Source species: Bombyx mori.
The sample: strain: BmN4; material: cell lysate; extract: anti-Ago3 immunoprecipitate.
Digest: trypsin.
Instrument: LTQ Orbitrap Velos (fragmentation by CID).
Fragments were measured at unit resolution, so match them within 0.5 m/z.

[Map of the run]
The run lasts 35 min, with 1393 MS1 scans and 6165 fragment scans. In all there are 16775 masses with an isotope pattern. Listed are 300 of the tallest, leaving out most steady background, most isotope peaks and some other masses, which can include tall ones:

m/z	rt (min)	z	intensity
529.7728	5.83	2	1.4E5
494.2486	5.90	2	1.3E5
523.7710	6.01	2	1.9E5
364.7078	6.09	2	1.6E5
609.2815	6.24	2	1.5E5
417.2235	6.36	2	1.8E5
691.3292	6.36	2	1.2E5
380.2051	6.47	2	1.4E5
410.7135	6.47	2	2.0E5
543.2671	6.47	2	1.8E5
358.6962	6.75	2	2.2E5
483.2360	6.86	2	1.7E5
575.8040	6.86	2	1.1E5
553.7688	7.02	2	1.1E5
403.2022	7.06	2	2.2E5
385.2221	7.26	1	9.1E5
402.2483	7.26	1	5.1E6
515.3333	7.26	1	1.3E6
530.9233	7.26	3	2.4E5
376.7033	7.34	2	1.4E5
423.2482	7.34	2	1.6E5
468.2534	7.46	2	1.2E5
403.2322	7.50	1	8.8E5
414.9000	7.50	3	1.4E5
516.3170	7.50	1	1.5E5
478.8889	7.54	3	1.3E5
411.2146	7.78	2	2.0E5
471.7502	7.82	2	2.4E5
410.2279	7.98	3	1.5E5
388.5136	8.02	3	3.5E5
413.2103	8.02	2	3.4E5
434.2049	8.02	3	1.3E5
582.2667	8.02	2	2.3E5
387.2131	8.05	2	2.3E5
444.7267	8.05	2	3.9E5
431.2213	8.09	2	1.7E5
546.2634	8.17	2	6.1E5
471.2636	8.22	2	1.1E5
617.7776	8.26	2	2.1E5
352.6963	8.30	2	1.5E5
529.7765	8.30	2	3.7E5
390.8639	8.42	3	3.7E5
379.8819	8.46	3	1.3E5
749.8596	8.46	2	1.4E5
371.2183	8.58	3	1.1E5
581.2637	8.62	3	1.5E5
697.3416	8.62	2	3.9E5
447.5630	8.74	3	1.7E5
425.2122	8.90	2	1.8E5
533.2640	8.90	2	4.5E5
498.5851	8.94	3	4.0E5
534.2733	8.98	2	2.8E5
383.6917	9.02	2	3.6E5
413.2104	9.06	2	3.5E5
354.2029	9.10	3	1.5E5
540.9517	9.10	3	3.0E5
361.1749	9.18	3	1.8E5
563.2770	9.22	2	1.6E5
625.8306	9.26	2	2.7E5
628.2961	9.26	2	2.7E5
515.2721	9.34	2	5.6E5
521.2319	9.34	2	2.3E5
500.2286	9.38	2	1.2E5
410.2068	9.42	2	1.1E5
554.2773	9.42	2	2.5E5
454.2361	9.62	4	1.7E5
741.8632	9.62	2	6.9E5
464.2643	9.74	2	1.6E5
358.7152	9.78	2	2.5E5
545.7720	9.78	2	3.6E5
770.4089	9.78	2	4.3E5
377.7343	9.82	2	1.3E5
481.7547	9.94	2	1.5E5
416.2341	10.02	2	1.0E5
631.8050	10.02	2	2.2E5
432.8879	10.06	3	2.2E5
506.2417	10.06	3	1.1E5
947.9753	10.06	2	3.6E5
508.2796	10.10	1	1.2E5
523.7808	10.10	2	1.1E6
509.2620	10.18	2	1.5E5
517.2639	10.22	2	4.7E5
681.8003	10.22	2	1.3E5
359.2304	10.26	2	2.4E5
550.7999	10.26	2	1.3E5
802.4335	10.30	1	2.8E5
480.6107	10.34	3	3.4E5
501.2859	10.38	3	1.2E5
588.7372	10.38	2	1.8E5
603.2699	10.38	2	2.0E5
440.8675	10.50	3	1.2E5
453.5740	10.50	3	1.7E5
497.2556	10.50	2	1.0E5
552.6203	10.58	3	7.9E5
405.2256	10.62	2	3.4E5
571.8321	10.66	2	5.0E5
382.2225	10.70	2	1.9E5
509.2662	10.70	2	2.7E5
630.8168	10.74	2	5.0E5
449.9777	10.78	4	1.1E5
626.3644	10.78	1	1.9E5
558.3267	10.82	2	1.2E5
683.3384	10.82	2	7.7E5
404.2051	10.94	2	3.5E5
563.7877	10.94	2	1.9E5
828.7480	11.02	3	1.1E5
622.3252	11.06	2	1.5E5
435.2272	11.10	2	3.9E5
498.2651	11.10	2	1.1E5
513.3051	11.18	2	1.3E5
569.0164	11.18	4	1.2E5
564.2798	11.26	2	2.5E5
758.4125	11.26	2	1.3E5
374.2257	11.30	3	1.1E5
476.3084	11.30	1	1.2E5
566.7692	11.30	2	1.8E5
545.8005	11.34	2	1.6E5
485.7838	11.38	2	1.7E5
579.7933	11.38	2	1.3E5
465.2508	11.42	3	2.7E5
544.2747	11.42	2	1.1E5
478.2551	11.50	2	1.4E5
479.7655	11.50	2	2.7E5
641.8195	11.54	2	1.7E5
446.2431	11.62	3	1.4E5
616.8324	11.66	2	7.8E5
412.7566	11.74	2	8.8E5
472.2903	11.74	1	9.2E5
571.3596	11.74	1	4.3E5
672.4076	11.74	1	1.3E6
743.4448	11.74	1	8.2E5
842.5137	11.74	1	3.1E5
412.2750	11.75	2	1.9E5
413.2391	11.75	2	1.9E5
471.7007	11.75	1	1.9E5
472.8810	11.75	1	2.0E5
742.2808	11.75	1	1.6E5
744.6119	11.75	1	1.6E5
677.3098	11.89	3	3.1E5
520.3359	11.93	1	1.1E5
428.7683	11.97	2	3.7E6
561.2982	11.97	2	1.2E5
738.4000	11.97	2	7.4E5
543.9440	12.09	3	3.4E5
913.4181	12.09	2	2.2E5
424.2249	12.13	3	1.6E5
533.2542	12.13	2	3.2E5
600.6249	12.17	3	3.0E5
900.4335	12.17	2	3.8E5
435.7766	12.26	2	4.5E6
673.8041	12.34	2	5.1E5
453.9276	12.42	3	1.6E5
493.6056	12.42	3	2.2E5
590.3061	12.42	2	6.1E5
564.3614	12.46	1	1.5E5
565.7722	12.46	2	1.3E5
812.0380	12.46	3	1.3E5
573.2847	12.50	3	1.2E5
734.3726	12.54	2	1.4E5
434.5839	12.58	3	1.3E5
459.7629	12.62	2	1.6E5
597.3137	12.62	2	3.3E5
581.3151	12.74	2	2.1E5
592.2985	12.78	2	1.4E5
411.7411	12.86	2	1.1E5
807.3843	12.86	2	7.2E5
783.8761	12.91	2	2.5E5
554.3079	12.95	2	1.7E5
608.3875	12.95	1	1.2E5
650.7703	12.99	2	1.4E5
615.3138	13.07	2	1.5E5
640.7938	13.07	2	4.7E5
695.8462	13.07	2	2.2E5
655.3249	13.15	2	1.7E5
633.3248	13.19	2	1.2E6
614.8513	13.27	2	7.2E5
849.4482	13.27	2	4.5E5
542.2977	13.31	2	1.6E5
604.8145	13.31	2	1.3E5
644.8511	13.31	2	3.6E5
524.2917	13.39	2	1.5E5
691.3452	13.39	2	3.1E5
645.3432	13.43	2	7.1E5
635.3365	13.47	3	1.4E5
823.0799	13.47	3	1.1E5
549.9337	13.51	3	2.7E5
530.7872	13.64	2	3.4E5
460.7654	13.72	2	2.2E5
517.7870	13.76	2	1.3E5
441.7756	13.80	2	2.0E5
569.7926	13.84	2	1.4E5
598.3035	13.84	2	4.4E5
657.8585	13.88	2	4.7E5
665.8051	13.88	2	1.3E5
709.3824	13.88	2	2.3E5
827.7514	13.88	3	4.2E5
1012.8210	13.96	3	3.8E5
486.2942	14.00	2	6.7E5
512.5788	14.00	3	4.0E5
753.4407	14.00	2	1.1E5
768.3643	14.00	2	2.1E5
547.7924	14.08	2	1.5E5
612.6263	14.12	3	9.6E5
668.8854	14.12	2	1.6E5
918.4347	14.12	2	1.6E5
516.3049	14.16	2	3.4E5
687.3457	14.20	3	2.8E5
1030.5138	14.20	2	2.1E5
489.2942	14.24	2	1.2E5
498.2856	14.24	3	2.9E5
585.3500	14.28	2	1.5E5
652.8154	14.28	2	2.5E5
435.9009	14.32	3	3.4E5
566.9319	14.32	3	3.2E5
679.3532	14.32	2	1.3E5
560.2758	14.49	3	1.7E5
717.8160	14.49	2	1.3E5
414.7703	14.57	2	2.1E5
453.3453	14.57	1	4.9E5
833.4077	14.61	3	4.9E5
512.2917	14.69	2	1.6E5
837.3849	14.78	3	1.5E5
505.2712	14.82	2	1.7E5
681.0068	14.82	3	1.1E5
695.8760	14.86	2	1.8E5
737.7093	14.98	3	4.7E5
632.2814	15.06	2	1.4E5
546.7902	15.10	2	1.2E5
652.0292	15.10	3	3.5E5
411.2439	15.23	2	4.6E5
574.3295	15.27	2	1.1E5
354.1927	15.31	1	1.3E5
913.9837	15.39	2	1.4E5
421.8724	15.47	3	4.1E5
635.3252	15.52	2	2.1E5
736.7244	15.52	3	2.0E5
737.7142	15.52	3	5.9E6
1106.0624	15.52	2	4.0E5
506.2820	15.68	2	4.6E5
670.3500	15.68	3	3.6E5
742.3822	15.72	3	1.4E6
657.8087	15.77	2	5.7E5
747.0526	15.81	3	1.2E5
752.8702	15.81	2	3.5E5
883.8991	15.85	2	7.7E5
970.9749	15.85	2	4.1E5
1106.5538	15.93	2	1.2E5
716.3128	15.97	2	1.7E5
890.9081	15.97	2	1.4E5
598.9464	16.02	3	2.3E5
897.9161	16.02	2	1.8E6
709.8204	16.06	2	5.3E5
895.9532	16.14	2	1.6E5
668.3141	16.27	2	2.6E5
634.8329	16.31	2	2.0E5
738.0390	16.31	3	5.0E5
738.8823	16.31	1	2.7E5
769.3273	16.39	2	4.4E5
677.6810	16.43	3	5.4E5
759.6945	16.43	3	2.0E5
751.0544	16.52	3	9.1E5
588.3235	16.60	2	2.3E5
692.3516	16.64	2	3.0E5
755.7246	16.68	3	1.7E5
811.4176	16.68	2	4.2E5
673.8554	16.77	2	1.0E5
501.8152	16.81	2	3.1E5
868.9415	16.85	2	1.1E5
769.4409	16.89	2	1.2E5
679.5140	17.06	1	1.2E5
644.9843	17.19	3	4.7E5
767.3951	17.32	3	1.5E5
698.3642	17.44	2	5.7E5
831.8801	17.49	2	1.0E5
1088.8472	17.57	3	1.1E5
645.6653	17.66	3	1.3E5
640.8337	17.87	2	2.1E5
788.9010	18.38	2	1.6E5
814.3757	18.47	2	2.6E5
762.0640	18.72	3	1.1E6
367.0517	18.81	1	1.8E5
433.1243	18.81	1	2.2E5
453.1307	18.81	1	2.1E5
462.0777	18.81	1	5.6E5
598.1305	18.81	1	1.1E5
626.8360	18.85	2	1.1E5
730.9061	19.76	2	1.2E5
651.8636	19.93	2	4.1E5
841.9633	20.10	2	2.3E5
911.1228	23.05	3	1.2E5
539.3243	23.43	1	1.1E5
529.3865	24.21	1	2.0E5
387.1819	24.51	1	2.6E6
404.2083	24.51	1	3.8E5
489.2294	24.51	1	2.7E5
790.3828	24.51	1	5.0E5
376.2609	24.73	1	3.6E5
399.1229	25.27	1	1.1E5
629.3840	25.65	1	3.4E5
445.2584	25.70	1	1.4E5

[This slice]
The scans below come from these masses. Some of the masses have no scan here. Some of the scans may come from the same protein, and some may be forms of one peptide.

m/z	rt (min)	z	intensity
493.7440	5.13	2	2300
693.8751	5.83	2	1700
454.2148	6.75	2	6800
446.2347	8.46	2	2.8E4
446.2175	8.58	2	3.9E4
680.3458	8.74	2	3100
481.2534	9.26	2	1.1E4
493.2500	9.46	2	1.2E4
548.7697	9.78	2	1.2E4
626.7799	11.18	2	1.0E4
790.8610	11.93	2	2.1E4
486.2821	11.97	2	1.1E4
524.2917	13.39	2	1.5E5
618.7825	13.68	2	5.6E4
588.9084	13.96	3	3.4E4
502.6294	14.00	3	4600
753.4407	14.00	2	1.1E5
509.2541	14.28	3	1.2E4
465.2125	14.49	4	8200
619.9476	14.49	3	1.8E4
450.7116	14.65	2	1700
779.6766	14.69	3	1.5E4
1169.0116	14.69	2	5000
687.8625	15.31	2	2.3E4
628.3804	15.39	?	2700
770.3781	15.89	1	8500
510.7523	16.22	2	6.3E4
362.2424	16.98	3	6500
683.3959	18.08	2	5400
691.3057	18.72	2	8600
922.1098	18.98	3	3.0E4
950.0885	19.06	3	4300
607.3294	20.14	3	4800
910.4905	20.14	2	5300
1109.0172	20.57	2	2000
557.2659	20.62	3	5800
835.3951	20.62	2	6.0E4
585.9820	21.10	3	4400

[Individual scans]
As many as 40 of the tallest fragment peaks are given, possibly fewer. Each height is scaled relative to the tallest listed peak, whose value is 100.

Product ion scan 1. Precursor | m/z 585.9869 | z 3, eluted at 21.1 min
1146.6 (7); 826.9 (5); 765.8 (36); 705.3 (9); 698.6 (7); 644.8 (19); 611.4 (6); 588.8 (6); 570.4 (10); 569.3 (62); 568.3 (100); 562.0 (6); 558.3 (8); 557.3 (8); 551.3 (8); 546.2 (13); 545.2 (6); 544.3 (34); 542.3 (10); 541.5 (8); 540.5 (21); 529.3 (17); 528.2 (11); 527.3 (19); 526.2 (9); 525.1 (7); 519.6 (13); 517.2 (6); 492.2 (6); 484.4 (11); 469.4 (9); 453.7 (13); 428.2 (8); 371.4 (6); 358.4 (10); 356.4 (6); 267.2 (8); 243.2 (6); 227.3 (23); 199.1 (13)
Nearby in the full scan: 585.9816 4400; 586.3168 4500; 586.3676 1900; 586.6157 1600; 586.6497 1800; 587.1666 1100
Fragment assignments:
| m/z | ion |
|---|---|
| 227.3 | b2 |
| 356.4 | b3 |
| 469.4 | b4 |
| 519.6 | b10-18(2+) |
| 540.5 | b5 |
| 541.5 | b5 isotope |
| 611.4 | b6 |
| 765.8 | y13(2+) |
Assignment: LLELAATDDLFHLER - fairly confident, 85% or something unlisted - doubtful, 15%
Source protein: Eukaryotic translation initiation factor 3 subunit A (A0A8R2APM8)

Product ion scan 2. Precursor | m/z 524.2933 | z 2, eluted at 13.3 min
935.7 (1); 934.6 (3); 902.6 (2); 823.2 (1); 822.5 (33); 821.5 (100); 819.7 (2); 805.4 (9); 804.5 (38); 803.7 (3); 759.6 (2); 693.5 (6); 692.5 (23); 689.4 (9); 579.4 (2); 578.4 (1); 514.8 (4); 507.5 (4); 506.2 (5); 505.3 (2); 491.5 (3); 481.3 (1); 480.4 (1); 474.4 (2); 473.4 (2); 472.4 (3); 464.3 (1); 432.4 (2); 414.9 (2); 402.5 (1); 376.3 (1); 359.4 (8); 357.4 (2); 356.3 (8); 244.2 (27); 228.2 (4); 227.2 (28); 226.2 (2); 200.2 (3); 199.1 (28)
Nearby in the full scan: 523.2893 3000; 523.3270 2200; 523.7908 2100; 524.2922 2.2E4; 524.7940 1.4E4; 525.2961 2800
Fragment assignments:
| m/z | ion |
|---|---|
| 199.1 | a2 |
| 226.2 | y2-18 |
| 227.2 | b2 or y2-17 |
| 244.2 | y2 |
| 356.3 | b3 |
| 357.4 | b3 isotope |
| 359.4 | y3 |
| 472.4 | y4 |
| 491.5 | a4 |
| 689.4 | b6 |
| 692.5 | y6 |
| 693.5 | y6 isotope |
| 804.5 | b7 |
| 805.4 | b7 isotope |
| 821.5 | y7 |
| 822.5 | y7 isotope |
| 934.6 | y8 |
| 935.7 | y8 isotope |
Assignment: LIEYGLDPK - confident, 99%
Source protein: RRM domain-containing protein (A0A8R2LUC2)

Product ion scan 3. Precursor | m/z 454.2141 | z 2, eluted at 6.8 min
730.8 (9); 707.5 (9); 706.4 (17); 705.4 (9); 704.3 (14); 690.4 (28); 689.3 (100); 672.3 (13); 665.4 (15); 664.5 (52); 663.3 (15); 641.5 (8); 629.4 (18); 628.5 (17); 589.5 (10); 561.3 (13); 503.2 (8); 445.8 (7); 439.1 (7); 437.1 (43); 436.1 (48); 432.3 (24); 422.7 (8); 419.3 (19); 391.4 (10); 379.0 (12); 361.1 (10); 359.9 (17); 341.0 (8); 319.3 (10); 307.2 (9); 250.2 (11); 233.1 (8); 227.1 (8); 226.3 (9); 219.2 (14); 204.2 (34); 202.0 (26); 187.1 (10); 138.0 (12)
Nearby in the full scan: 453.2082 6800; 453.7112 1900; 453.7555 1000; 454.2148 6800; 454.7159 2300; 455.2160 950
Fragment assignments:
| m/z | ion |
|---|---|
| 187.1 | y2-17 |
| 204.2 | y2 |
| 219.2 | b2 |
| 319.3 | y3 |
| 432.3 | y4 |
| 561.3 | y5 |
| 689.3 | y6 |
| 690.4 | y6 isotope |
| 704.3 | b6 |
Assignment: AM[+15.9949]QELDGK - confident, 99%
Source protein: RRM domain-containing protein (A0A8R2LUC2)

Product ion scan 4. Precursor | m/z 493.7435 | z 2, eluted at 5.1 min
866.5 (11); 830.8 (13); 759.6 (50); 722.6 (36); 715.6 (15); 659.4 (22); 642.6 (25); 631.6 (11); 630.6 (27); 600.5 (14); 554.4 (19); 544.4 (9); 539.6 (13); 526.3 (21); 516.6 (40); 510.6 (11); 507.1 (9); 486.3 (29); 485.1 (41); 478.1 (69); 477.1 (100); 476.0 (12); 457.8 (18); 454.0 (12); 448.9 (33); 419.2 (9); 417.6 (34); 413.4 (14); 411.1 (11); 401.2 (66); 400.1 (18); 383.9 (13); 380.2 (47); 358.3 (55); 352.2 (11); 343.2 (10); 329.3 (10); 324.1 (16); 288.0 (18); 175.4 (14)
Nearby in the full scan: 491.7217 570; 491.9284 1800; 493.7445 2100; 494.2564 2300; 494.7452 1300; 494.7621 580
Fragment assignments:
| m/z | ion |
|---|---|
| 175.4 | y1 |
| 329.3 | y3 |
| 358.3 | y6(2+) or b6(2+) |
| 485.1 | parent-18(2+) |
| 600.5 | y5 |
| 715.6 | y6 or b6 |
| 830.8 | y7 |
Assignment: RDDRDGPR - fairly confident, 90%
Source protein: Eukaryotic translation initiation factor 3 subunit A (A0A8R2APM8)

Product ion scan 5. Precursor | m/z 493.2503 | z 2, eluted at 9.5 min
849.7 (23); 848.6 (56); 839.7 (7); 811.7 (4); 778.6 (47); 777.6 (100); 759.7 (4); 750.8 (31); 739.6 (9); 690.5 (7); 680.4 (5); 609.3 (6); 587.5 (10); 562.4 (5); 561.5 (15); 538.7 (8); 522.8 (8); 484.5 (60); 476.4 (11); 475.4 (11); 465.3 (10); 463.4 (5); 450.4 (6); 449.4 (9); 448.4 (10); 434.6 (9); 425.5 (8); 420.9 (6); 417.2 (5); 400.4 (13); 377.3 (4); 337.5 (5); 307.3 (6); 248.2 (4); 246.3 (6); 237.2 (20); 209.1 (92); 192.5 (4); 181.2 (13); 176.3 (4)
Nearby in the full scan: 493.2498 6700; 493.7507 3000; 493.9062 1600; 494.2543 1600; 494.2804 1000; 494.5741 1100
Fragment assignments:
| m/z | ion |
|---|---|
| 181.2 | a2 |
| 209.1 | b2 |
| 377.3 | y3 |
| 448.4 | y4 |
| 484.5 | parent-18(2+) |
| 561.5 | y5 |
| 562.4 | y5 isotope |
| 609.3 | b6 |
| 680.4 | b7 |
| 690.5 | y6 |
| 759.7 | y7-18 |
| 777.6 | y7 |
| 778.6 | y7 isotope |
| 848.6 | y8 |
| 849.7 | y8 isotope |
Assignment: HASELAAMR - confident, 99%
Source protein: Eukaryotic translation initiation factor 3 subunit A (A0A8R2APM8)

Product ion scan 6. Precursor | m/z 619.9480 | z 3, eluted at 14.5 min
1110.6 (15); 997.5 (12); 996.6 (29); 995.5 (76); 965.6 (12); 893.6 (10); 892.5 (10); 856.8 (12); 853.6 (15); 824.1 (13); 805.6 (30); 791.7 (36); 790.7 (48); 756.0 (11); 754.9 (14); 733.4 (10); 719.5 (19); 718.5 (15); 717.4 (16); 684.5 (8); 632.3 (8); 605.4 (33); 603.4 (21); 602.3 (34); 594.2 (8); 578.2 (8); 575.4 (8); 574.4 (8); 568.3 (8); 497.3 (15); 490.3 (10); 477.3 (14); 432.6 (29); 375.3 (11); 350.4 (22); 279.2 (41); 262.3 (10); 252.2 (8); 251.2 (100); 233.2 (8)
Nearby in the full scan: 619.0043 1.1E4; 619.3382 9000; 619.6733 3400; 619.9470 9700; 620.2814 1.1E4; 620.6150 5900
Fragment assignments:
| m/z | ion |
|---|---|
| 251.2 | a2 |
| 279.2 | b2 |
| 350.4 | b3 |
| 432.6 | y7(2+) |
| 477.3 | y4 |
| 497.3 | b4 |
| 574.4 | y5-18 |
| 733.4 | b6 |
| 754.9 | y12(2+) |
| 790.7 | y13(2+) |
| 856.8 | b14(2+) |
| 995.5 | b8 |
| 996.6 | b8 isotope |
| 1110.6 | b9 |
Assignment: DYAFVHFDDRDC[+57.0215]AVK - confident, 99%
Source protein: RRM domain-containing protein (A0A8R2LUC2)

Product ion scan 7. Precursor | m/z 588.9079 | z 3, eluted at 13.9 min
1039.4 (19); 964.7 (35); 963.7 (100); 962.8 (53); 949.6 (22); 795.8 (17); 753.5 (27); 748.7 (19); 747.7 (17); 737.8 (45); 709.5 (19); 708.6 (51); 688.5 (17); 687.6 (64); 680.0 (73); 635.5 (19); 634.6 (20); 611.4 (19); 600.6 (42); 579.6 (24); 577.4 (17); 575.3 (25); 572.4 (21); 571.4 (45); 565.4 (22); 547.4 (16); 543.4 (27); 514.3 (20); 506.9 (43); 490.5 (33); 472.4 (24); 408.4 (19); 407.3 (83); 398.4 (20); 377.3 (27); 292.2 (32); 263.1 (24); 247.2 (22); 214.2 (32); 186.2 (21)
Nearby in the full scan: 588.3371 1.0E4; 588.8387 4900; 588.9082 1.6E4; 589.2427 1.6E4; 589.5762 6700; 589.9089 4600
Fragment assignments:
| m/z | ion |
|---|---|
| 292.2 | b3 |
| 377.3 | y3 |
| 398.4 | y7(2+) |
| 407.3 | b4 |
| 408.4 | b4 isotope |
| 506.9 | y9(2+) |
| 514.3 | y4 |
| 565.4 | a5 |
| 575.3 | b5-18 |
| 611.4 | y5 |
| 680.0 | y11(2+) |
| 708.6 | y6 |
| 709.5 | y6 isotope |
| 737.8 | y12(2+) |
| 753.5 | b6 |
| 795.8 | b14(2+) |
| 1039.4 | b9-18 |
Assignment: SGFDWC[+57.0215]GC[+57.0215]SPPHAMR - confident, 99%
Source protein: RRM domain-containing protein (A0A8R2LUC2)

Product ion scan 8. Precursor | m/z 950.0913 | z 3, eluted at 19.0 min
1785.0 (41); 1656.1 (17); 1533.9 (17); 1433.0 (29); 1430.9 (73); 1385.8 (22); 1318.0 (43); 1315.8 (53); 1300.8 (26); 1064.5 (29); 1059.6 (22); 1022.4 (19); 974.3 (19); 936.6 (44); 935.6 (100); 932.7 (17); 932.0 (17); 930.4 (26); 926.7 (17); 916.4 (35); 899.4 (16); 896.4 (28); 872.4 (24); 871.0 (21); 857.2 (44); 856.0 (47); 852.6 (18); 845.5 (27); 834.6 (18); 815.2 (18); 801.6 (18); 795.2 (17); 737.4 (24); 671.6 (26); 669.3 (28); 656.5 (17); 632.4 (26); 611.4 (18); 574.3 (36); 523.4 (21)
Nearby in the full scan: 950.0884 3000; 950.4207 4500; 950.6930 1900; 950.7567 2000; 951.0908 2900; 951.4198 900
Fragment assignments:
| m/z | ion |
|---|---|
| 896.4 | y15(2+) |
| 935.6 | y8 |
| 936.6 | y8 isotope |
| 1059.6 | y18(2+) |
| 1064.5 | y9 |
| 1315.8 | b11 |
| 1430.9 | b12 |
| 1533.9 | y13 |
| 1656.1 | b14 |
| 1785.0 | b15 |
Assignment: VWGC[+57.0215]DIIVDWADPQEEPDEQTMSK - fairly confident, 90%
Source protein: RRM domain-containing protein (A0A8R2LUC2)

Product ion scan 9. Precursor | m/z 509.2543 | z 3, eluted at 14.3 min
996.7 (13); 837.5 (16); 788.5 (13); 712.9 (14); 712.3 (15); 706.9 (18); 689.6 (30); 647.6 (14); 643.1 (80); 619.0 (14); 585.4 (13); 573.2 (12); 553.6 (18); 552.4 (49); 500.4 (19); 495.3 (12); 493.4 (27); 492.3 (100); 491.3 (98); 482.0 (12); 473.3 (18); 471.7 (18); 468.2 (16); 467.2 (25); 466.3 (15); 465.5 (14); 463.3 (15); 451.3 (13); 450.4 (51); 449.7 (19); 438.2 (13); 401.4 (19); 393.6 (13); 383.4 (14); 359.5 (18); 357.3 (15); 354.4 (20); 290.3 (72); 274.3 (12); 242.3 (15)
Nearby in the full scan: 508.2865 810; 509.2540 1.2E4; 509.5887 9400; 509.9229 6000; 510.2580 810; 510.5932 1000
Fragment assignments:
| m/z | ion |
|---|---|
| 242.3 | b2 |
| 290.3 | y2 |
| 357.3 | b3 |
| 552.4 | y4 |
| 585.4 | y9(2+) |
| 619.0 | b10(2+) |
| 643.1 | y10(2+) |
| 689.6 | y5 |
| 706.9 | y11(2+) |
| 788.5 | y6 |
| 837.5 | b7 |
Assignment: IKDYAFVHFDDR - confident, 99%
Source protein: RRM domain-containing protein (A0A8R2LUC2)

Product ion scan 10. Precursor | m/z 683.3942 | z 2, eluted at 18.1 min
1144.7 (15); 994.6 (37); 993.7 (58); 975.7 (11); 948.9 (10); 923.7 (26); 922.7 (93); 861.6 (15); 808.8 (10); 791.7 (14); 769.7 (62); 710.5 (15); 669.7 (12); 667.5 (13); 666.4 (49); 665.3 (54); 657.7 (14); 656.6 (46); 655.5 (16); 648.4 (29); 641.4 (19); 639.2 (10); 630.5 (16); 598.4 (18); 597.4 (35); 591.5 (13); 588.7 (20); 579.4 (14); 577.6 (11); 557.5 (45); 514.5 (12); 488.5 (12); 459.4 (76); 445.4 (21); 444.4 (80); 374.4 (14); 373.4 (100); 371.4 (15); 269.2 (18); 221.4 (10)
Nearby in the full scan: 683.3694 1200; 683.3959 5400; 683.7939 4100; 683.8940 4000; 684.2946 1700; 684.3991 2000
Fragment assignments:
| m/z | ion |
|---|---|
| 373.4 | y3 |
| 374.4 | y3 isotope |
| 444.4 | y4 |
| 445.4 | y4 isotope |
| 557.5 | y5 |
| 579.4 | b6-18 |
| 597.4 | b6 |
| 598.4 | b6 isotope |
| 656.6 | y6 |
| 657.7 | y6 isotope |
| 710.5 | b7 |
| 769.7 | y7 |
| 922.7 | b9 |
| 923.7 | b9 isotope |
| 975.7 | b10-18 |
| 993.7 | b10 |
| 994.6 | b10 isotope |
Assignment: DDGPIVLVLAPTR - fairly confident, 90%
Source protein: RNA helicase (A0A8R2HLW7)

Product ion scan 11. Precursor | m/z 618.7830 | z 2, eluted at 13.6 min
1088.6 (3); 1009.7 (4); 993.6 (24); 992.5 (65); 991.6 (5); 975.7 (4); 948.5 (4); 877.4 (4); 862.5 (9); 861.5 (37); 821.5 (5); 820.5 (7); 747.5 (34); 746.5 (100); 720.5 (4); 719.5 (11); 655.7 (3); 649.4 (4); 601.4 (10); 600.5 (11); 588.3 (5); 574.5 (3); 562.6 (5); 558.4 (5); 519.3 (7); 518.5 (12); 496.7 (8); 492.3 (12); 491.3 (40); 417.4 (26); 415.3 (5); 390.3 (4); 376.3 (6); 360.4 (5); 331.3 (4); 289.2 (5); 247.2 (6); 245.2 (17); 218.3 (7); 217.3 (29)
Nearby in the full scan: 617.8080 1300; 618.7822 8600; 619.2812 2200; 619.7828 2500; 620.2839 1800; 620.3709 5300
Fragment assignments:
| m/z | ion |
|---|---|
| 217.3 | a2 |
| 245.2 | b2 |
| 289.2 | y2 |
| 360.4 | y3 |
| 376.3 | b3 |
| 417.4 | y4 |
| 491.3 | b4 |
| 492.3 | b4 isotope |
| 496.7 | y9(2+) |
| 518.5 | y5 |
| 562.6 | y10(2+) |
| 588.3 | b5 |
| 649.4 | y6 |
| 719.5 | b6 |
| 720.5 | b6 isotope |
| 746.5 | y7 |
| 747.5 | y7 isotope |
| 820.5 | b7 |
| 861.5 | y8 |
| 862.5 | y8 isotope |
| 877.4 | b8 |
| 948.5 | b9 |
| 992.5 | y9 |
| 993.6 | y9 isotope |
Assignment: LMMDPMTGANR - confident, 99%
Source protein: RRM domain-containing protein (A0A8R2LUC2)

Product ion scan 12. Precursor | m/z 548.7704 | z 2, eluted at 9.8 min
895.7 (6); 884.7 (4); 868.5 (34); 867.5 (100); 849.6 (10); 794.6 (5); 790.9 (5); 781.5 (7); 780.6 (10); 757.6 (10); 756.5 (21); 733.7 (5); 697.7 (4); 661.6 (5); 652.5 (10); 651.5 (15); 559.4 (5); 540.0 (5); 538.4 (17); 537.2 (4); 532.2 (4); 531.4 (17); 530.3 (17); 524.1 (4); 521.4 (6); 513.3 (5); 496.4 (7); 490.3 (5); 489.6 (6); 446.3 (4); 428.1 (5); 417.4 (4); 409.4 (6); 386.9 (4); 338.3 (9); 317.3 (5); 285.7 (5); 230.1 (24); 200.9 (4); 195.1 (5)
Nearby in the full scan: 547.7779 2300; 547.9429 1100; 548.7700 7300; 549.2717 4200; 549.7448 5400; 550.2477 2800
Fragment assignments:
| m/z | ion |
|---|---|
| 230.1 | b2 |
| 317.3 | b3 |
| 338.3 | y2 |
| 409.4 | y3 |
| 446.3 | b4 |
| 521.4 | y4-17 |
| 538.4 | y4 |
| 540.0 | parent-18(2+) |
| 559.4 | b5 |
| 651.5 | y5 |
| 780.6 | y6 |
| 849.6 | y7-18 |
| 867.5 | y7 |
| 868.5 | y7 isotope |
Assignment: TQSEIEAYR - confident, 99%
Source protein: RNA helicase (A0A8R2HLW7)

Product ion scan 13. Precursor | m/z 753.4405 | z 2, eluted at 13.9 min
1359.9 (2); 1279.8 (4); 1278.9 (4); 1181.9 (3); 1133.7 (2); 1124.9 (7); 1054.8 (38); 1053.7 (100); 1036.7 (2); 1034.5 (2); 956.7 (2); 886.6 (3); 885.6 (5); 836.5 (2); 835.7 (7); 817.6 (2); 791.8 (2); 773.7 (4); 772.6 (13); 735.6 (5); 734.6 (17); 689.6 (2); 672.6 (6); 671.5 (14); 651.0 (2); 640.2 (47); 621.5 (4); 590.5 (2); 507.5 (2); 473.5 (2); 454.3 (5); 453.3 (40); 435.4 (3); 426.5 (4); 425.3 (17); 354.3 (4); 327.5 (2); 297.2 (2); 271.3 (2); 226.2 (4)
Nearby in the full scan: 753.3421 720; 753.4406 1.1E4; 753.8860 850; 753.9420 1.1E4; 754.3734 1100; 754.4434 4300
Fragment assignments:
| m/z | ion |
|---|---|
| 354.3 | a5 |
| 425.3 | a6 |
| 435.4 | b6-18 |
| 453.3 | b6 |
| 454.3 | b6 isotope |
| 473.5 | y4 |
| 621.5 | b8 |
| 640.2 | y13(2+) |
| 671.5 | y6 |
| 672.6 | y6 isotope |
| 734.6 | b9 |
| 735.6 | b9 isotope |
| 772.6 | y7 |
| 773.7 | y7 isotope |
| 817.6 | b10-18 |
| 835.7 | b10 |
| 836.5 | b10 isotope |
| 885.6 | y8 |
| 886.6 | y8 isotope |
| 956.7 | y9 |
| 1036.7 | y10-17 |
| 1053.7 | y10 |
| 1054.8 | y10 isotope |
| 1124.9 | y11 |
| 1181.9 | y12 |
| 1278.9 | y13 |
| 1279.8 | y13 isotope |
Assignment: AGVPGAPALTPTVQVK - confident, 99%
Source protein: RRM domain-containing protein (A0A8R2LUC2)

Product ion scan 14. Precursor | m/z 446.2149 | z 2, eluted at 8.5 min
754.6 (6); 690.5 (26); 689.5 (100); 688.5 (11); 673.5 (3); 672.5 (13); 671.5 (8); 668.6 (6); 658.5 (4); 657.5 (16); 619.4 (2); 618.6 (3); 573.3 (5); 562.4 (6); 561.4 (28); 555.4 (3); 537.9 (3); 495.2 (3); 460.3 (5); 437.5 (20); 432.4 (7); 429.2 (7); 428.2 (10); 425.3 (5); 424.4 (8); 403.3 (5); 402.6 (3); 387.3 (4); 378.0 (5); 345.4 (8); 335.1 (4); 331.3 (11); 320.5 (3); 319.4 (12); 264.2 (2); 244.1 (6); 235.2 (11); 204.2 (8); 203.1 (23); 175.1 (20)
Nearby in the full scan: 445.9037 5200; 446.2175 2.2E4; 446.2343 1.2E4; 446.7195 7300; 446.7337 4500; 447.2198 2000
Compared with scan 3, the neutral mass is about 16.00 Da lighter. The peaks in common include that scan's y3, y5 and y6. Moved by the same mass: scan 3's b2 to 203.1, b6 to 688.5.
Fragment assignments:
| m/z | ion |
|---|---|
| 175.1 | a2 |
| 203.1 | b2 |
| 319.4 | y3 |
| 331.3 | b3 |
| 345.4 | y6(2+) |
| 437.5 | parent-18(2+) |
| 460.3 | b4 |
| 555.4 | b5-18 |
| 561.4 | y5 |
| 562.4 | y5 isotope |
| 573.3 | b5 |
| 672.5 | y6-17 |
| 673.5 | y6-17 isotope |
| 688.5 | b6 |
| 689.5 | y6 |
| 690.5 | y6 isotope |
Assignment: AMQELDGK - fairly confident, 90%
Source protein: RRM domain-containing protein (A0A8R2LUC2)

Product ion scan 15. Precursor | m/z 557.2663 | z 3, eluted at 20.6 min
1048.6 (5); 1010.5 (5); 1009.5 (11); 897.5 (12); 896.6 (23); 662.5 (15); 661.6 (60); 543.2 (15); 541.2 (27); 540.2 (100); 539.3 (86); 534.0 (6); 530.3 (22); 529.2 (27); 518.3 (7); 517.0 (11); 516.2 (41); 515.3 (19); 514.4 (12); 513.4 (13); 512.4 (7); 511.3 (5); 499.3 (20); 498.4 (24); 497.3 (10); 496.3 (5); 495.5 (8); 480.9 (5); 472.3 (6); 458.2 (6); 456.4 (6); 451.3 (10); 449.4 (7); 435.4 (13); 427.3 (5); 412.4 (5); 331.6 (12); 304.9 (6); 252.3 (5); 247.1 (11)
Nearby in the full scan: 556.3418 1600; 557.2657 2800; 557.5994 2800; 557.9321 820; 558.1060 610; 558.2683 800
Fragment assignments:
| m/z | ion |
|---|---|
| 247.1 | b2 |
| 331.6 | y5(2+) |
| 435.4 | y7-18(2+) |
| 451.3 | y3 |
| 511.3 | a4 |
| 539.3 | b4 |
| 661.6 | y5 |
| 662.5 | y5 isotope |
| 896.6 | b7 |
| 897.5 | b7 isotope |
| 1009.5 | b8 |
| 1010.5 | b8 isotope |
Assignment: DMYEDELIPLFER - fairly confident, 90%
Source protein: RRM domain-containing protein (A0A8R2LUC2)

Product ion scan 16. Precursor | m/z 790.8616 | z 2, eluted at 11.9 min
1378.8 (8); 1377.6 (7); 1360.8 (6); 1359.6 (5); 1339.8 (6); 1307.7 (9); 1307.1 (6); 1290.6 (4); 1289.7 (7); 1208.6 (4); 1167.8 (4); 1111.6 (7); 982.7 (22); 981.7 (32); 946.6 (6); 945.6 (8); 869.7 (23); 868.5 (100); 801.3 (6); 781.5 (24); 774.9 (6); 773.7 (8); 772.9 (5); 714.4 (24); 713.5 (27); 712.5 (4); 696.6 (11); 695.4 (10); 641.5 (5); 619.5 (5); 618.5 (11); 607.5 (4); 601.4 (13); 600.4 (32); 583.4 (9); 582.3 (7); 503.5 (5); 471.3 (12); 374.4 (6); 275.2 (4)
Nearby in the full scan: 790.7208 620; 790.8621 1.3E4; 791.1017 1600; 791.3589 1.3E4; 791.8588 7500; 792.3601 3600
Fragment assignments:
| m/z | ion |
|---|---|
| 275.2 | y3 |
| 374.4 | y4 |
| 471.3 | b5 |
| 503.5 | y5 |
| 582.3 | b6-18 |
| 583.4 | b6-17 |
| 600.4 | b6 |
| 601.4 | b6 isotope |
| 618.5 | y6 |
| 619.5 | y6 isotope |
| 641.5 | y12(2+) |
| 695.4 | b7-18 |
| 696.6 | b7-17 |
| 713.5 | b7 |
| 781.5 | y7 |
| 868.5 | y8 |
| 869.7 | y8 isotope |
| 945.6 | b9-18 |
| 981.7 | y9 |
| 982.7 | y9 isotope |
| 1167.8 | y11 |
| 1289.7 | b12-17 |
| 1290.6 | b12-17 isotope |
| 1359.6 | b13-18 |
| 1360.8 | b13-17 |
| 1377.6 | b13 |
Assignment: [+42.0106]-AEGNGEISYDEVAGK - confident, 99%
Source protein: RRM domain-containing protein (A0A8R2LUC2)

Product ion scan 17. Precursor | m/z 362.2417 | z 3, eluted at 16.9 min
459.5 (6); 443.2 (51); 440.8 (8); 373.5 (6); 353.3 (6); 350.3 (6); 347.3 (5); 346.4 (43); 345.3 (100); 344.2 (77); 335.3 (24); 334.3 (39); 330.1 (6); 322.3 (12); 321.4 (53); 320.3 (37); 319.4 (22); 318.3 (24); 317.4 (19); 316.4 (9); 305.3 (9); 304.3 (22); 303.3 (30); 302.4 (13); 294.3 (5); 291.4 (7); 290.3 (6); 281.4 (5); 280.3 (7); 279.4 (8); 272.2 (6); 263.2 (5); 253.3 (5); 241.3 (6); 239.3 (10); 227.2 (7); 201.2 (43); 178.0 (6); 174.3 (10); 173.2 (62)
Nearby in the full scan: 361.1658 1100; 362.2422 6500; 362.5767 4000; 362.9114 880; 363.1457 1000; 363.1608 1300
Fragment assignments: none
Assignment: unknown

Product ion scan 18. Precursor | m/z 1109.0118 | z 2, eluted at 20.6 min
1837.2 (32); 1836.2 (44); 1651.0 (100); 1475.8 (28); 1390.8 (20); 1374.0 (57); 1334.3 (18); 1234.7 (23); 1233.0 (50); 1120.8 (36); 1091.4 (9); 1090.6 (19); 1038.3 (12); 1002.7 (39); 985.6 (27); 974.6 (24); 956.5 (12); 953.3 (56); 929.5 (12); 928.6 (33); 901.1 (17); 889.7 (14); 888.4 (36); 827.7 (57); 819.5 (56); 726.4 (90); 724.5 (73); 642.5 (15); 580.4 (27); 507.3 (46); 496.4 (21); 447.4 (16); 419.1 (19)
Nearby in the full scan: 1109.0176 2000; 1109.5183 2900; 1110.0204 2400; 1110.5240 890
Fragment assignments:
| m/z | ion |
|---|---|
| 724.5 | y6 |
| 827.7 | b8 |
| 928.6 | y8 |
| 929.5 | y8 isotope |
| 956.5 | b9-18 |
| 974.6 | b9 |
| 985.6 | y9 |
| 1390.8 | y12 |
| 1475.8 | b14-18 |
| 1651.0 | y14 |
Assignment: DVPAPSIFFEEGGFPDYAMK - leaning, 75% or something unlisted - doubtful, 25%
Source protein: RNA helicase (A0A8R2HLW7), if the peptide is right

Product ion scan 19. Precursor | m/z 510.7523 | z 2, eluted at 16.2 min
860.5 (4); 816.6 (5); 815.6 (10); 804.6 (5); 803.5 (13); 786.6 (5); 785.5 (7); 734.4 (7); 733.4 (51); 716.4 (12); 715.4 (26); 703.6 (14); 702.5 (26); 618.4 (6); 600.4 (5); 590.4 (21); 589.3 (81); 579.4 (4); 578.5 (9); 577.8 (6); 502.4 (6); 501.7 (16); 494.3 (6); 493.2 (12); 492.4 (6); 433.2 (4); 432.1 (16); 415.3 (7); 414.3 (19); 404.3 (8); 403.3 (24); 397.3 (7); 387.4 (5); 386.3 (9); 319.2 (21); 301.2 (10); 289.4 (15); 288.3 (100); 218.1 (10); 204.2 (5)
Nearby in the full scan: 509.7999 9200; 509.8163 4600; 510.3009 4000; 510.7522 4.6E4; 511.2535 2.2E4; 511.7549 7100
Fragment assignments:
| m/z | ion |
|---|---|
| 218.1 | b2 |
| 288.3 | y2 |
| 301.2 | b3-18 |
| 319.2 | b3 |
| 386.3 | y3-17 |
| 403.3 | y3 |
| 404.3 | y3 isotope |
| 414.3 | b4-18 |
| 501.7 | parent-18(2+) |
| 589.3 | y4 |
| 590.4 | y4 isotope |
| 600.4 | b5-18 |
| 618.4 | b5 |
| 702.5 | y5 |
| 703.6 | y5 isotope |
| 715.4 | b6-18 |
| 716.4 | b6-18 isotope |
| 733.4 | b6 |
| 734.4 | b6 isotope |
| 785.5 | y6-18 |
| 803.5 | y6 |
| 804.6 | y6 isotope |
| 860.5 | y7 |
Assignment: C[+57.0215]GTIWDLR - confident, 99%
Source protein: RRM domain-containing protein (A0A8R2LUC2)

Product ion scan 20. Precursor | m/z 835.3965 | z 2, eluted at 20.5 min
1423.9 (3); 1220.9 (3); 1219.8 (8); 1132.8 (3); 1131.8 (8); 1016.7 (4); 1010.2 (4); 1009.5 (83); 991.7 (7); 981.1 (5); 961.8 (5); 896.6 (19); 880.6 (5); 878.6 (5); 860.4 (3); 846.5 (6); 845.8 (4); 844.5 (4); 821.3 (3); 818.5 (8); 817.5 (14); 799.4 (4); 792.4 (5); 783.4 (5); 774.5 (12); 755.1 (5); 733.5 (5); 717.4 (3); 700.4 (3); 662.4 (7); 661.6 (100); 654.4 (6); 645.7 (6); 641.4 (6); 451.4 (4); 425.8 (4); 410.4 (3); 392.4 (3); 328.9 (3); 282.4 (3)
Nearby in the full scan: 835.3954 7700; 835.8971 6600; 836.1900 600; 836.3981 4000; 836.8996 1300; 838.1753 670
Same neutral mass as scan 15, in a different charge state and at about the same time. Shared peaks include scan 15's b7, b8, y3 and y5.
Fragment assignments:
| m/z | ion |
|---|---|
| 392.4 | b3-18 |
| 410.4 | b3 |
| 451.4 | y3 |
| 654.4 | b5 |
| 661.6 | y5 |
| 662.4 | y5 isotope |
| 774.5 | y6 |
| 783.4 | b6 |
| 878.6 | b7-18 |
| 896.6 | b7 |
| 991.7 | b8-18 |
| 1009.5 | b8 |
| 1016.7 | y8 |
| 1131.8 | y9 |
| 1132.8 | y9 isotope |
| 1219.8 | b10 |
| 1220.9 | b10 isotope |
| 1423.9 | y11 |
Assignment: DMYEDELIPLFER - confident, 99%
Source protein: RRM domain-containing protein (A0A8R2LUC2)

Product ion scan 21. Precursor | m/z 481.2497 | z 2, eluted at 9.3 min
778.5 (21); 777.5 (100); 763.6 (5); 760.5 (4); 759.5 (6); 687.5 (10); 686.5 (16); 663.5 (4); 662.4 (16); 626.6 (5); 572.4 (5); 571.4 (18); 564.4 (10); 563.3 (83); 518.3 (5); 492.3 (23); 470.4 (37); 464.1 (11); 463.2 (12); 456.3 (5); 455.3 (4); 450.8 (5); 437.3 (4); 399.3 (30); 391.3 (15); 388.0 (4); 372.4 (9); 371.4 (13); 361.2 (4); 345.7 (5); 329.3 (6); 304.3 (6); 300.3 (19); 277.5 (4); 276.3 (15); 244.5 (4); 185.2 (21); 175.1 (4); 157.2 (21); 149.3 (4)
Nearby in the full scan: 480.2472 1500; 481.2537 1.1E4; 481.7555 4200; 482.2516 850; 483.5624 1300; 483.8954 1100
Fragment assignments:
| m/z | ion |
|---|---|
| 157.2 | a2 |
| 175.1 | y1 |
| 185.2 | b2 |
| 300.3 | b3 |
| 304.3 | y2 |
| 391.3 | y3 |
| 399.3 | b4 |
| 470.4 | b5 |
| 492.3 | y4 |
| 563.3 | y5 |
| 564.4 | y5 isotope |
| 571.4 | b6 |
| 572.4 | b6 isotope |
| 662.4 | y6 |
| 663.5 | y6 isotope |
| 777.5 | y7 |
| 778.5 | y7 isotope |
Assignment: ALDVATSER - fairly confident, 90%
Source protein: Eukaryotic translation initiation factor 3 subunit A (A0A8R2APM8)

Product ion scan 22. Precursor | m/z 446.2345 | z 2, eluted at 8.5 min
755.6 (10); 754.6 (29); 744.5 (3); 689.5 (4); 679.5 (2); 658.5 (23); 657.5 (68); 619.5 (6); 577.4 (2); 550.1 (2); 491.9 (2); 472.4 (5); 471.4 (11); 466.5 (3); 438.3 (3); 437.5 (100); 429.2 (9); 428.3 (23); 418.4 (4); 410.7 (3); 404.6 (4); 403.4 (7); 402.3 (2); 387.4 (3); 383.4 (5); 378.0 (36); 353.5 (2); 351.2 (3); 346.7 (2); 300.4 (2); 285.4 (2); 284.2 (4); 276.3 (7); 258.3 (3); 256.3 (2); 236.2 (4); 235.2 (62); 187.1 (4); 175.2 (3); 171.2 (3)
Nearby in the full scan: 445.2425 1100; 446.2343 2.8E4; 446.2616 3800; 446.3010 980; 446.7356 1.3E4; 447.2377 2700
Fragment assignments:
| m/z | ion |
|---|---|
| 175.2 | y1 |
| 235.2 | b2 |
| 378.0 | y6(2+) |
| 403.4 | b3-18 |
| 437.5 | parent-18(2+) |
| 471.4 | y4 |
| 472.4 | y4 isotope |
| 657.5 | y5 |
| 658.5 | y5 isotope |
| 754.6 | y6 |
| 755.6 | y6 isotope |
Assignment: HPWQPAR - fairly confident, 90%
Source protein: RRM domain-containing protein (A0A8R2LUC2)

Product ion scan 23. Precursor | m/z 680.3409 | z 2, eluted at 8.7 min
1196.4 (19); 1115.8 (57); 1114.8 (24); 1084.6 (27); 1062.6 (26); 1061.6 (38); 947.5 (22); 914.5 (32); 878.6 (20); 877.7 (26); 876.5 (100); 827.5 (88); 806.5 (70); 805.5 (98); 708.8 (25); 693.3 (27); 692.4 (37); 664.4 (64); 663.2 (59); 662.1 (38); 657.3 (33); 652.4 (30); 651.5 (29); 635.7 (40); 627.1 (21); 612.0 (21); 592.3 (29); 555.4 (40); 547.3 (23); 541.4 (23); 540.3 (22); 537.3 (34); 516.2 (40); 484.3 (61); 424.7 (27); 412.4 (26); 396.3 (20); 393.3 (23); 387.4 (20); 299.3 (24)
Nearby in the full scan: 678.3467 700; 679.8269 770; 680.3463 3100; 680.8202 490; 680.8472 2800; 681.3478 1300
Fragment assignments:
| m/z | ion |
|---|---|
| 299.3 | b3 |
| 387.4 | y3-18 |
| 396.3 | b4-17 |
| 484.3 | b5 |
| 537.3 | b6-18 |
| 555.4 | b6 |
| 651.5 | b7-17 |
| 692.4 | y6 |
| 805.5 | y7 |
| 876.5 | y8 |
| 947.5 | y9 |
| 1061.6 | y10 |
| 1062.6 | y10 isotope |
| 1084.6 | b11 |
Assignment: AVQNAAITEGEEK - confident, 99%
Source protein: Nucleosome assembly protein (692892, A0A8R2DN66)

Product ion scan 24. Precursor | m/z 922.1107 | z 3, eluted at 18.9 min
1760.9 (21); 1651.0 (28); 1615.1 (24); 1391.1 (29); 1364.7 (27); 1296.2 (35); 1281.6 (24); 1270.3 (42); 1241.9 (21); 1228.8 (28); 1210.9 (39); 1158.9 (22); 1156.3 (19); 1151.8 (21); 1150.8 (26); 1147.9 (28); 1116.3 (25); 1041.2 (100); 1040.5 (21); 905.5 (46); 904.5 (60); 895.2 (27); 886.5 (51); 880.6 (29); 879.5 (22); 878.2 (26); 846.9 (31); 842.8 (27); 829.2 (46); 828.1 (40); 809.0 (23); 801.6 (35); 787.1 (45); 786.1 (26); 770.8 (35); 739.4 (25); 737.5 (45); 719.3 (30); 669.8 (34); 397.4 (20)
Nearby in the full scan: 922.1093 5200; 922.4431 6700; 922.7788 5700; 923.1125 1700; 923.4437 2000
Fragment assignments:
| m/z | ion |
|---|---|
| 737.5 | y6 |
| 846.9 | y21(3+) |
| 1040.5 | y17(2+) |
| 1150.8 | y9 |
| 1151.8 | y9 isotope |
| 1228.8 | b11 |
| 1615.1 | b14 |
Assignment: NLTQDITEEALKEEFEHYGNVER - tentative, 60% or something unlisted - tentative, 40%
Source protein: RRM domain-containing protein (A0A8R2LUC2), if the peptide is right

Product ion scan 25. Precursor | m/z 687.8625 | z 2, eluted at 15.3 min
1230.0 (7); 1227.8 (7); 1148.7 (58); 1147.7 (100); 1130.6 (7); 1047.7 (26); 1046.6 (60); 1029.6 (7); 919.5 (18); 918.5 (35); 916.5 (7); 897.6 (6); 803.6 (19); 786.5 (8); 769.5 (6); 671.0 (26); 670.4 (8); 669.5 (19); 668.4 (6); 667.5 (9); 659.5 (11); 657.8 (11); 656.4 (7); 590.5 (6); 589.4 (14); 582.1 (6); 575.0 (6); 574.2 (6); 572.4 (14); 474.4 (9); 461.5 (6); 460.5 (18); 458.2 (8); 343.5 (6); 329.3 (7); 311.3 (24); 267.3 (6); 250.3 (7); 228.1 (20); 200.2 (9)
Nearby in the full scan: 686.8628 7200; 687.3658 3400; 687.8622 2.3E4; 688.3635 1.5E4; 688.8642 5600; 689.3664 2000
Fragment assignments:
| m/z | ion |
|---|---|
| 200.2 | a2 |
| 228.1 | b2 |
| 311.3 | b3-18 |
| 329.3 | b3 |
| 460.5 | y4 |
| 461.5 | y4 isotope |
| 572.4 | b5 |
| 589.4 | y5 |
| 590.5 | y5 isotope |
| 667.5 | b6-18 |
| 769.5 | b7-17 |
| 803.6 | y7 |
| 897.6 | b8-18 |
| 918.5 | y8 |
| 919.5 | y8 isotope |
| 1029.6 | y9-17 |
| 1046.6 | y9 |
| 1047.7 | y9 isotope |
| 1130.6 | y10-17 |
| 1147.7 | y10 |
| 1148.7 | y10 isotope |
Assignment: NLTQDITEEALK - confident, 99%
Source protein: RRM domain-containing protein (A0A8R2LUC2)

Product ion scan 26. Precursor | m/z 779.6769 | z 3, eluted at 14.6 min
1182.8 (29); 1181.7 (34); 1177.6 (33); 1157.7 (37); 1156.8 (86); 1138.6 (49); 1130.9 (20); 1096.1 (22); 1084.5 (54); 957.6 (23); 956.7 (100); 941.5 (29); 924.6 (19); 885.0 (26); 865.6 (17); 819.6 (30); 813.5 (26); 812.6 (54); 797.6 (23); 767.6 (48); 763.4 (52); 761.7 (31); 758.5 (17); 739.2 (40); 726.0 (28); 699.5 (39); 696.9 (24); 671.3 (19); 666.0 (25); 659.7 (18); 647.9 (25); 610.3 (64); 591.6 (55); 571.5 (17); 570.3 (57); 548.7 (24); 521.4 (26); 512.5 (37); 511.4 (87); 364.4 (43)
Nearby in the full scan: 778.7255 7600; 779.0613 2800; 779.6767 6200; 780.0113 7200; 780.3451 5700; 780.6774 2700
Fragment assignments:
| m/z | ion |
|---|---|
| 364.4 | y3 |
| 511.4 | y4 |
| 512.5 | y4 isotope |
| 591.6 | y11(2+) |
| 610.3 | y5 |
| 739.2 | y6 |
| 763.4 | y15(2+) |
| 812.6 | b8 |
| 813.5 | b8 isotope |
| 885.0 | y17(2+) |
| 924.6 | y18-18(2+) or b9-17 |
| 941.5 | b9 |
| 956.7 | y8 |
| 957.6 | y8 isotope |
| 1084.5 | y10 |
| 1096.1 | b22(2+) |
| 1156.8 | b12 |
| 1157.7 | b12 isotope |
| 1181.7 | y11 |
| 1182.8 | y11 isotope |
Assignment: YGGPPPGWEGGTPGAGC[+57.0215]EVFC[+57.0215]GK - fairly confident, 90%
Source protein: RRM domain-containing protein (A0A8R2LUC2)

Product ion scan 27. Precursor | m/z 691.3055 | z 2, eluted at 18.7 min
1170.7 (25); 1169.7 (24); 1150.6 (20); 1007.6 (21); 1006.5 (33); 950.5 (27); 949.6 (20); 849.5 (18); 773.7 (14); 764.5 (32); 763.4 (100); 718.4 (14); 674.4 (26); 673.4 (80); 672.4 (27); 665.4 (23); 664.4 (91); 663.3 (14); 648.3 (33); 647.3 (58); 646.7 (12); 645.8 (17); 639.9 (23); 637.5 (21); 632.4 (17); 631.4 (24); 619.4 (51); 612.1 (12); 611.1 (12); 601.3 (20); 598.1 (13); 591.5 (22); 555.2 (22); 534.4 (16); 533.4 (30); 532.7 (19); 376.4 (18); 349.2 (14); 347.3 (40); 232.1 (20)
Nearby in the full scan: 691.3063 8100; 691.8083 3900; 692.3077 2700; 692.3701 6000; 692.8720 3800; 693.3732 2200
Fragment assignments:
| m/z | ion |
|---|---|
| 232.1 | y2 |
| 347.3 | y3 |
| 376.4 | b3 |
| 533.4 | y4 |
| 601.3 | b5-18 |
| 619.4 | b5 |
| 647.3 | y5-17 |
| 664.4 | y5 |
| 665.4 | y5 isotope |
| 718.4 | b6 |
| 763.4 | y6 |
| 764.5 | y6 isotope |
| 849.5 | b7 |
| 949.6 | y7 |
| 1006.5 | y8 |
| 1007.6 | y8 isotope |
| 1150.6 | b9 |
| 1169.7 | y9 |
Assignment: PDYGWVMWDGR - confident, 99%
Source protein: RRM domain-containing protein (A0A8R2LUC2)

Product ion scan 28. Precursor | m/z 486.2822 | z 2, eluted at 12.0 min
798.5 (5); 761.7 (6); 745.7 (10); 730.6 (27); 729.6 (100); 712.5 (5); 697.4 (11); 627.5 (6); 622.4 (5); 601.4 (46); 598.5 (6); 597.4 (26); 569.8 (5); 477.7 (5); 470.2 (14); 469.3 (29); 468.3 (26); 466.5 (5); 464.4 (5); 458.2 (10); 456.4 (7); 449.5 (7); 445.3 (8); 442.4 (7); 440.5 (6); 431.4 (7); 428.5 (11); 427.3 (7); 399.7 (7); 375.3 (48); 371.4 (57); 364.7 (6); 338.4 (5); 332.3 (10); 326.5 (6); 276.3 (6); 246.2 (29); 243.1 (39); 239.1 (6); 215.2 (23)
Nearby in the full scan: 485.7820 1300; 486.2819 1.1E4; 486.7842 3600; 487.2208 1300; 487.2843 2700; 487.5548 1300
Fragment assignments:
| m/z | ion |
|---|---|
| 215.2 | a2 |
| 243.1 | b2 |
| 246.2 | y2 |
| 371.4 | b3 |
| 375.3 | y3 |
| 456.4 | a4 |
| 597.4 | b5 |
| 598.5 | b5 isotope |
| 601.4 | y5 |
| 712.5 | y6-17 |
| 729.6 | y6 |
| 730.6 | y6 isotope |
Assignment: IEQLIEAR - fairly confident, 95%
Source protein: Eukaryotic translation initiation factor 3 subunit A (A0A8R2APM8)

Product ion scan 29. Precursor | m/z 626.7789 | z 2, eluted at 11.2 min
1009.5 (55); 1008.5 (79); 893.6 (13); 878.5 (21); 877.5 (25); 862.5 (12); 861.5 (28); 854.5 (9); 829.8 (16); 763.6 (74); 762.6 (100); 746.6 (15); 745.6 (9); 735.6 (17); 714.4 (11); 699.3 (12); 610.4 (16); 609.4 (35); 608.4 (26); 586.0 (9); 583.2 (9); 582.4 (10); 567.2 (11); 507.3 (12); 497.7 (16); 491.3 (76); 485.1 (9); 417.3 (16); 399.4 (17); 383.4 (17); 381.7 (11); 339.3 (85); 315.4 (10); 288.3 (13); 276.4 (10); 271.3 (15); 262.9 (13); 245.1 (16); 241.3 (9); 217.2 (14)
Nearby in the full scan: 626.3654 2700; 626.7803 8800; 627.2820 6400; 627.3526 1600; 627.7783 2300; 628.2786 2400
Compared with scan 11, the neutral mass is about 15.99 Da heavier. The peaks in common include scan 11's b2, b4 and y4. Shifted by that mass: scan 11's b6 to 735.6, b8 to 893.6, y7 to 762.6, y8 to 877.5, y9 to 1008.5.
Fragment assignments:
| m/z | ion |
|---|---|
| 217.2 | a2 |
| 245.1 | b2 |
| 271.3 | y2-18 |
| 399.4 | y4-18 |
| 417.3 | y4 |
| 491.3 | b4 |
| 735.6 | b6 |
| 762.6 | y7 |
| 877.5 | y8 |
| 893.6 | b8 |
| 1008.5 | y9 |
| 1009.5 | y9 isotope |
Assignment: LMMDPM[+15.9949]TGANR - fairly confident, 95%
Source protein: RRM domain-containing protein (A0A8R2LUC2)

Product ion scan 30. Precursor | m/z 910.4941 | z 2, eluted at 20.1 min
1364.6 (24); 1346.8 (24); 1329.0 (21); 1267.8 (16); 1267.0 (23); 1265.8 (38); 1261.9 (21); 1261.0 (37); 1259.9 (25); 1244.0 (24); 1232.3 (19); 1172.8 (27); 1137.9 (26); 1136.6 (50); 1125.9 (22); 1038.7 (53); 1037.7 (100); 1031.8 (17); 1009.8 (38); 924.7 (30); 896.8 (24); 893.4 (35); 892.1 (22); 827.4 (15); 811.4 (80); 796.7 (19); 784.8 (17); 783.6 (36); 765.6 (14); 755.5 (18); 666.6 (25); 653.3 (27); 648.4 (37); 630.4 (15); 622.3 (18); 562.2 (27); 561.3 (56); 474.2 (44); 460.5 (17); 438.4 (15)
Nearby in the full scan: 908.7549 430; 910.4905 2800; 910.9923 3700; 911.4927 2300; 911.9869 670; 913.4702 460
Fragment assignments:
| m/z | ion |
|---|---|
| 438.4 | b5-18 |
| 474.2 | y4 |
| 561.3 | y5 |
| 562.2 | y5 isotope |
| 630.4 | y6-18 |
| 648.4 | y6 |
| 666.6 | b7-18 |
| 765.6 | b8-18 |
| 783.6 | b8 |
| 784.8 | b8 isotope |
| 811.4 | y7 |
| 896.8 | b9 |
| 924.7 | y8 |
| 1009.8 | b10 |
| 1037.7 | y9 |
| 1038.7 | y9 isotope |
| 1136.6 | y10 |
| 1172.8 | b11 |
| 1259.9 | b12 |
| 1265.8 | y11 |
| 1267.0 | y11 isotope |
| 1329.0 | b13-18 |
| 1346.8 | b13 |
| 1364.6 | y12 |
Assignment: LTAGLVEVIIYSSPDDK - confident, 99%
Source protein: RRM domain-containing protein (A0A8R2LUC2)

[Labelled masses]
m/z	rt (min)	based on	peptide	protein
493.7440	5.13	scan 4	RDDRDGPR	Eukaryotic translation initiation factor 3 subunit A (A0A8R2APM8)
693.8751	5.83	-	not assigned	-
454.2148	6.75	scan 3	AM[+15.9949]QELDGK	RRM domain-containing protein (A0A8R2LUC2)
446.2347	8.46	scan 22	HPWQPAR	RRM domain-containing protein (A0A8R2LUC2)
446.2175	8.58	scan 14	AMQELDGK	RRM domain-containing protein (A0A8R2LUC2)
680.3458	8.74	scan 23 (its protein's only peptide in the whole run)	AVQNAAITEGEEK	Nucleosome assembly protein (A0A8R2DN66) (rests on one peptide)
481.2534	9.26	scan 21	ALDVATSER	Eukaryotic translation initiation factor 3 subunit A (A0A8R2APM8)
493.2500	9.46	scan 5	HASELAAMR	Eukaryotic translation initiation factor 3 subunit A (A0A8R2APM8)
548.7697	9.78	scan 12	TQSEIEAYR	RNA helicase (A0A8R2HLW7)
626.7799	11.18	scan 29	LMMDPM[+15.9949]TGANR	RRM domain-containing protein (A0A8R2LUC2)
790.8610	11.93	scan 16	[+42.0106]-AEGNGEISYDEVAGK	RRM domain-containing protein (A0A8R2LUC2)
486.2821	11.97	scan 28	IEQLIEAR	Eukaryotic translation initiation factor 3 subunit A (A0A8R2APM8)
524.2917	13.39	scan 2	LIEYGLDPK	RRM domain-containing protein (A0A8R2LUC2)
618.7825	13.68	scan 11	LMMDPMTGANR	RRM domain-containing protein (A0A8R2LUC2)
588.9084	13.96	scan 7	SGFDWC[+57.0215]GC[+57.0215]SPPHAMR	RRM domain-containing protein (A0A8R2LUC2)
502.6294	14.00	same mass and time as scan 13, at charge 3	AGVPGAPALTPTVQVK	RRM domain-containing protein (A0A8R2LUC2)
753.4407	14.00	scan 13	AGVPGAPALTPTVQVK	RRM domain-containing protein (A0A8R2LUC2)
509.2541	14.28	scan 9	IKDYAFVHFDDR	RRM domain-containing protein (A0A8R2LUC2)
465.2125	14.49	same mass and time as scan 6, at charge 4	DYAFVHFDDRDC[+57.0215]AVK	RRM domain-containing protein (A0A8R2LUC2)
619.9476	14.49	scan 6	DYAFVHFDDRDC[+57.0215]AVK	RRM domain-containing protein (A0A8R2LUC2)
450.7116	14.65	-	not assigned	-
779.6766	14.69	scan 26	YGGPPPGWEGGTPGAGC[+57.0215]EVFC[+57.0215]GK	RRM domain-containing protein (A0A8R2LUC2)
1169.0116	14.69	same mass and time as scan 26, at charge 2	YGGPPPGWEGGTPGAGC[+57.0215]EVFC[+57.0215]GK	RRM domain-containing protein (A0A8R2LUC2)
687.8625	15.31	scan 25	NLTQDITEEALK	RRM domain-containing protein (A0A8R2LUC2)
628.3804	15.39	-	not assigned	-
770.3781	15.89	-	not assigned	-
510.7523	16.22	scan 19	C[+57.0215]GTIWDLR	RRM domain-containing protein (A0A8R2LUC2)
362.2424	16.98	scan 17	not assigned	-
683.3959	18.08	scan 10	DDGPIVLVLAPTR	RNA helicase (A0A8R2HLW7)
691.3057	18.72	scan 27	PDYGWVMWDGR	RRM domain-containing protein (A0A8R2LUC2)
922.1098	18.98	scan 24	NLTQDITEEALKEEFEHYGNVER (uncertain)	RRM domain-containing protein (A0A8R2LUC2), if the peptide is right
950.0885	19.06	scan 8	VWGC[+57.0215]DIIVDWADPQEEPDEQTMSK	RRM domain-containing protein (A0A8R2LUC2)
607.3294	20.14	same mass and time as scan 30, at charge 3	LTAGLVEVIIYSSPDDK	RRM domain-containing protein (A0A8R2LUC2)
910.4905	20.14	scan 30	LTAGLVEVIIYSSPDDK	RRM domain-containing protein (A0A8R2LUC2)
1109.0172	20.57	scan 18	DVPAPSIFFEEGGFPDYAMK (uncertain)	RNA helicase (A0A8R2HLW7), if the peptide is right
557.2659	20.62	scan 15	DMYEDELIPLFER	RRM domain-containing protein (A0A8R2LUC2)
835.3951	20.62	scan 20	DMYEDELIPLFER	RRM domain-containing protein (A0A8R2LUC2)
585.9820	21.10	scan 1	LLELAATDDLFHLER	Eukaryotic translation initiation factor 3 subunit A (A0A8R2APM8)

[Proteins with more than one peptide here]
- Scans 1, 4, 5, 21 and 28: 5 peptides of Eukaryotic translation initiation factor 3 subunit A (A0A8R2APM8). These scans cover residues 455-469, 628-636, 737-753 and 1095-1102 of its 1180 residues.
- Scans 2, 3, 6, 7, 8, 9, 11, 13, 14, 15, 16, 19, 20, 22, 25, 26, 27, 29 and 30: 16 peptides of RRM domain-containing protein (A0A8R2LUC2). These scans cover residues 2-16, 29-37, 107-122, 149-171, 175-206, 269-285, 317-340, 348-359, 374-398, 438-452, 467-477 and 505-511 of its 588 residues. Scan 24 may belong here too.
- Scans 10 and 12: 2 peptides of RNA helicase (A0A8R2HLW7). These scans cover residues 114-122 and 210-222 of its 641 residues. Scan 18 may belong here too.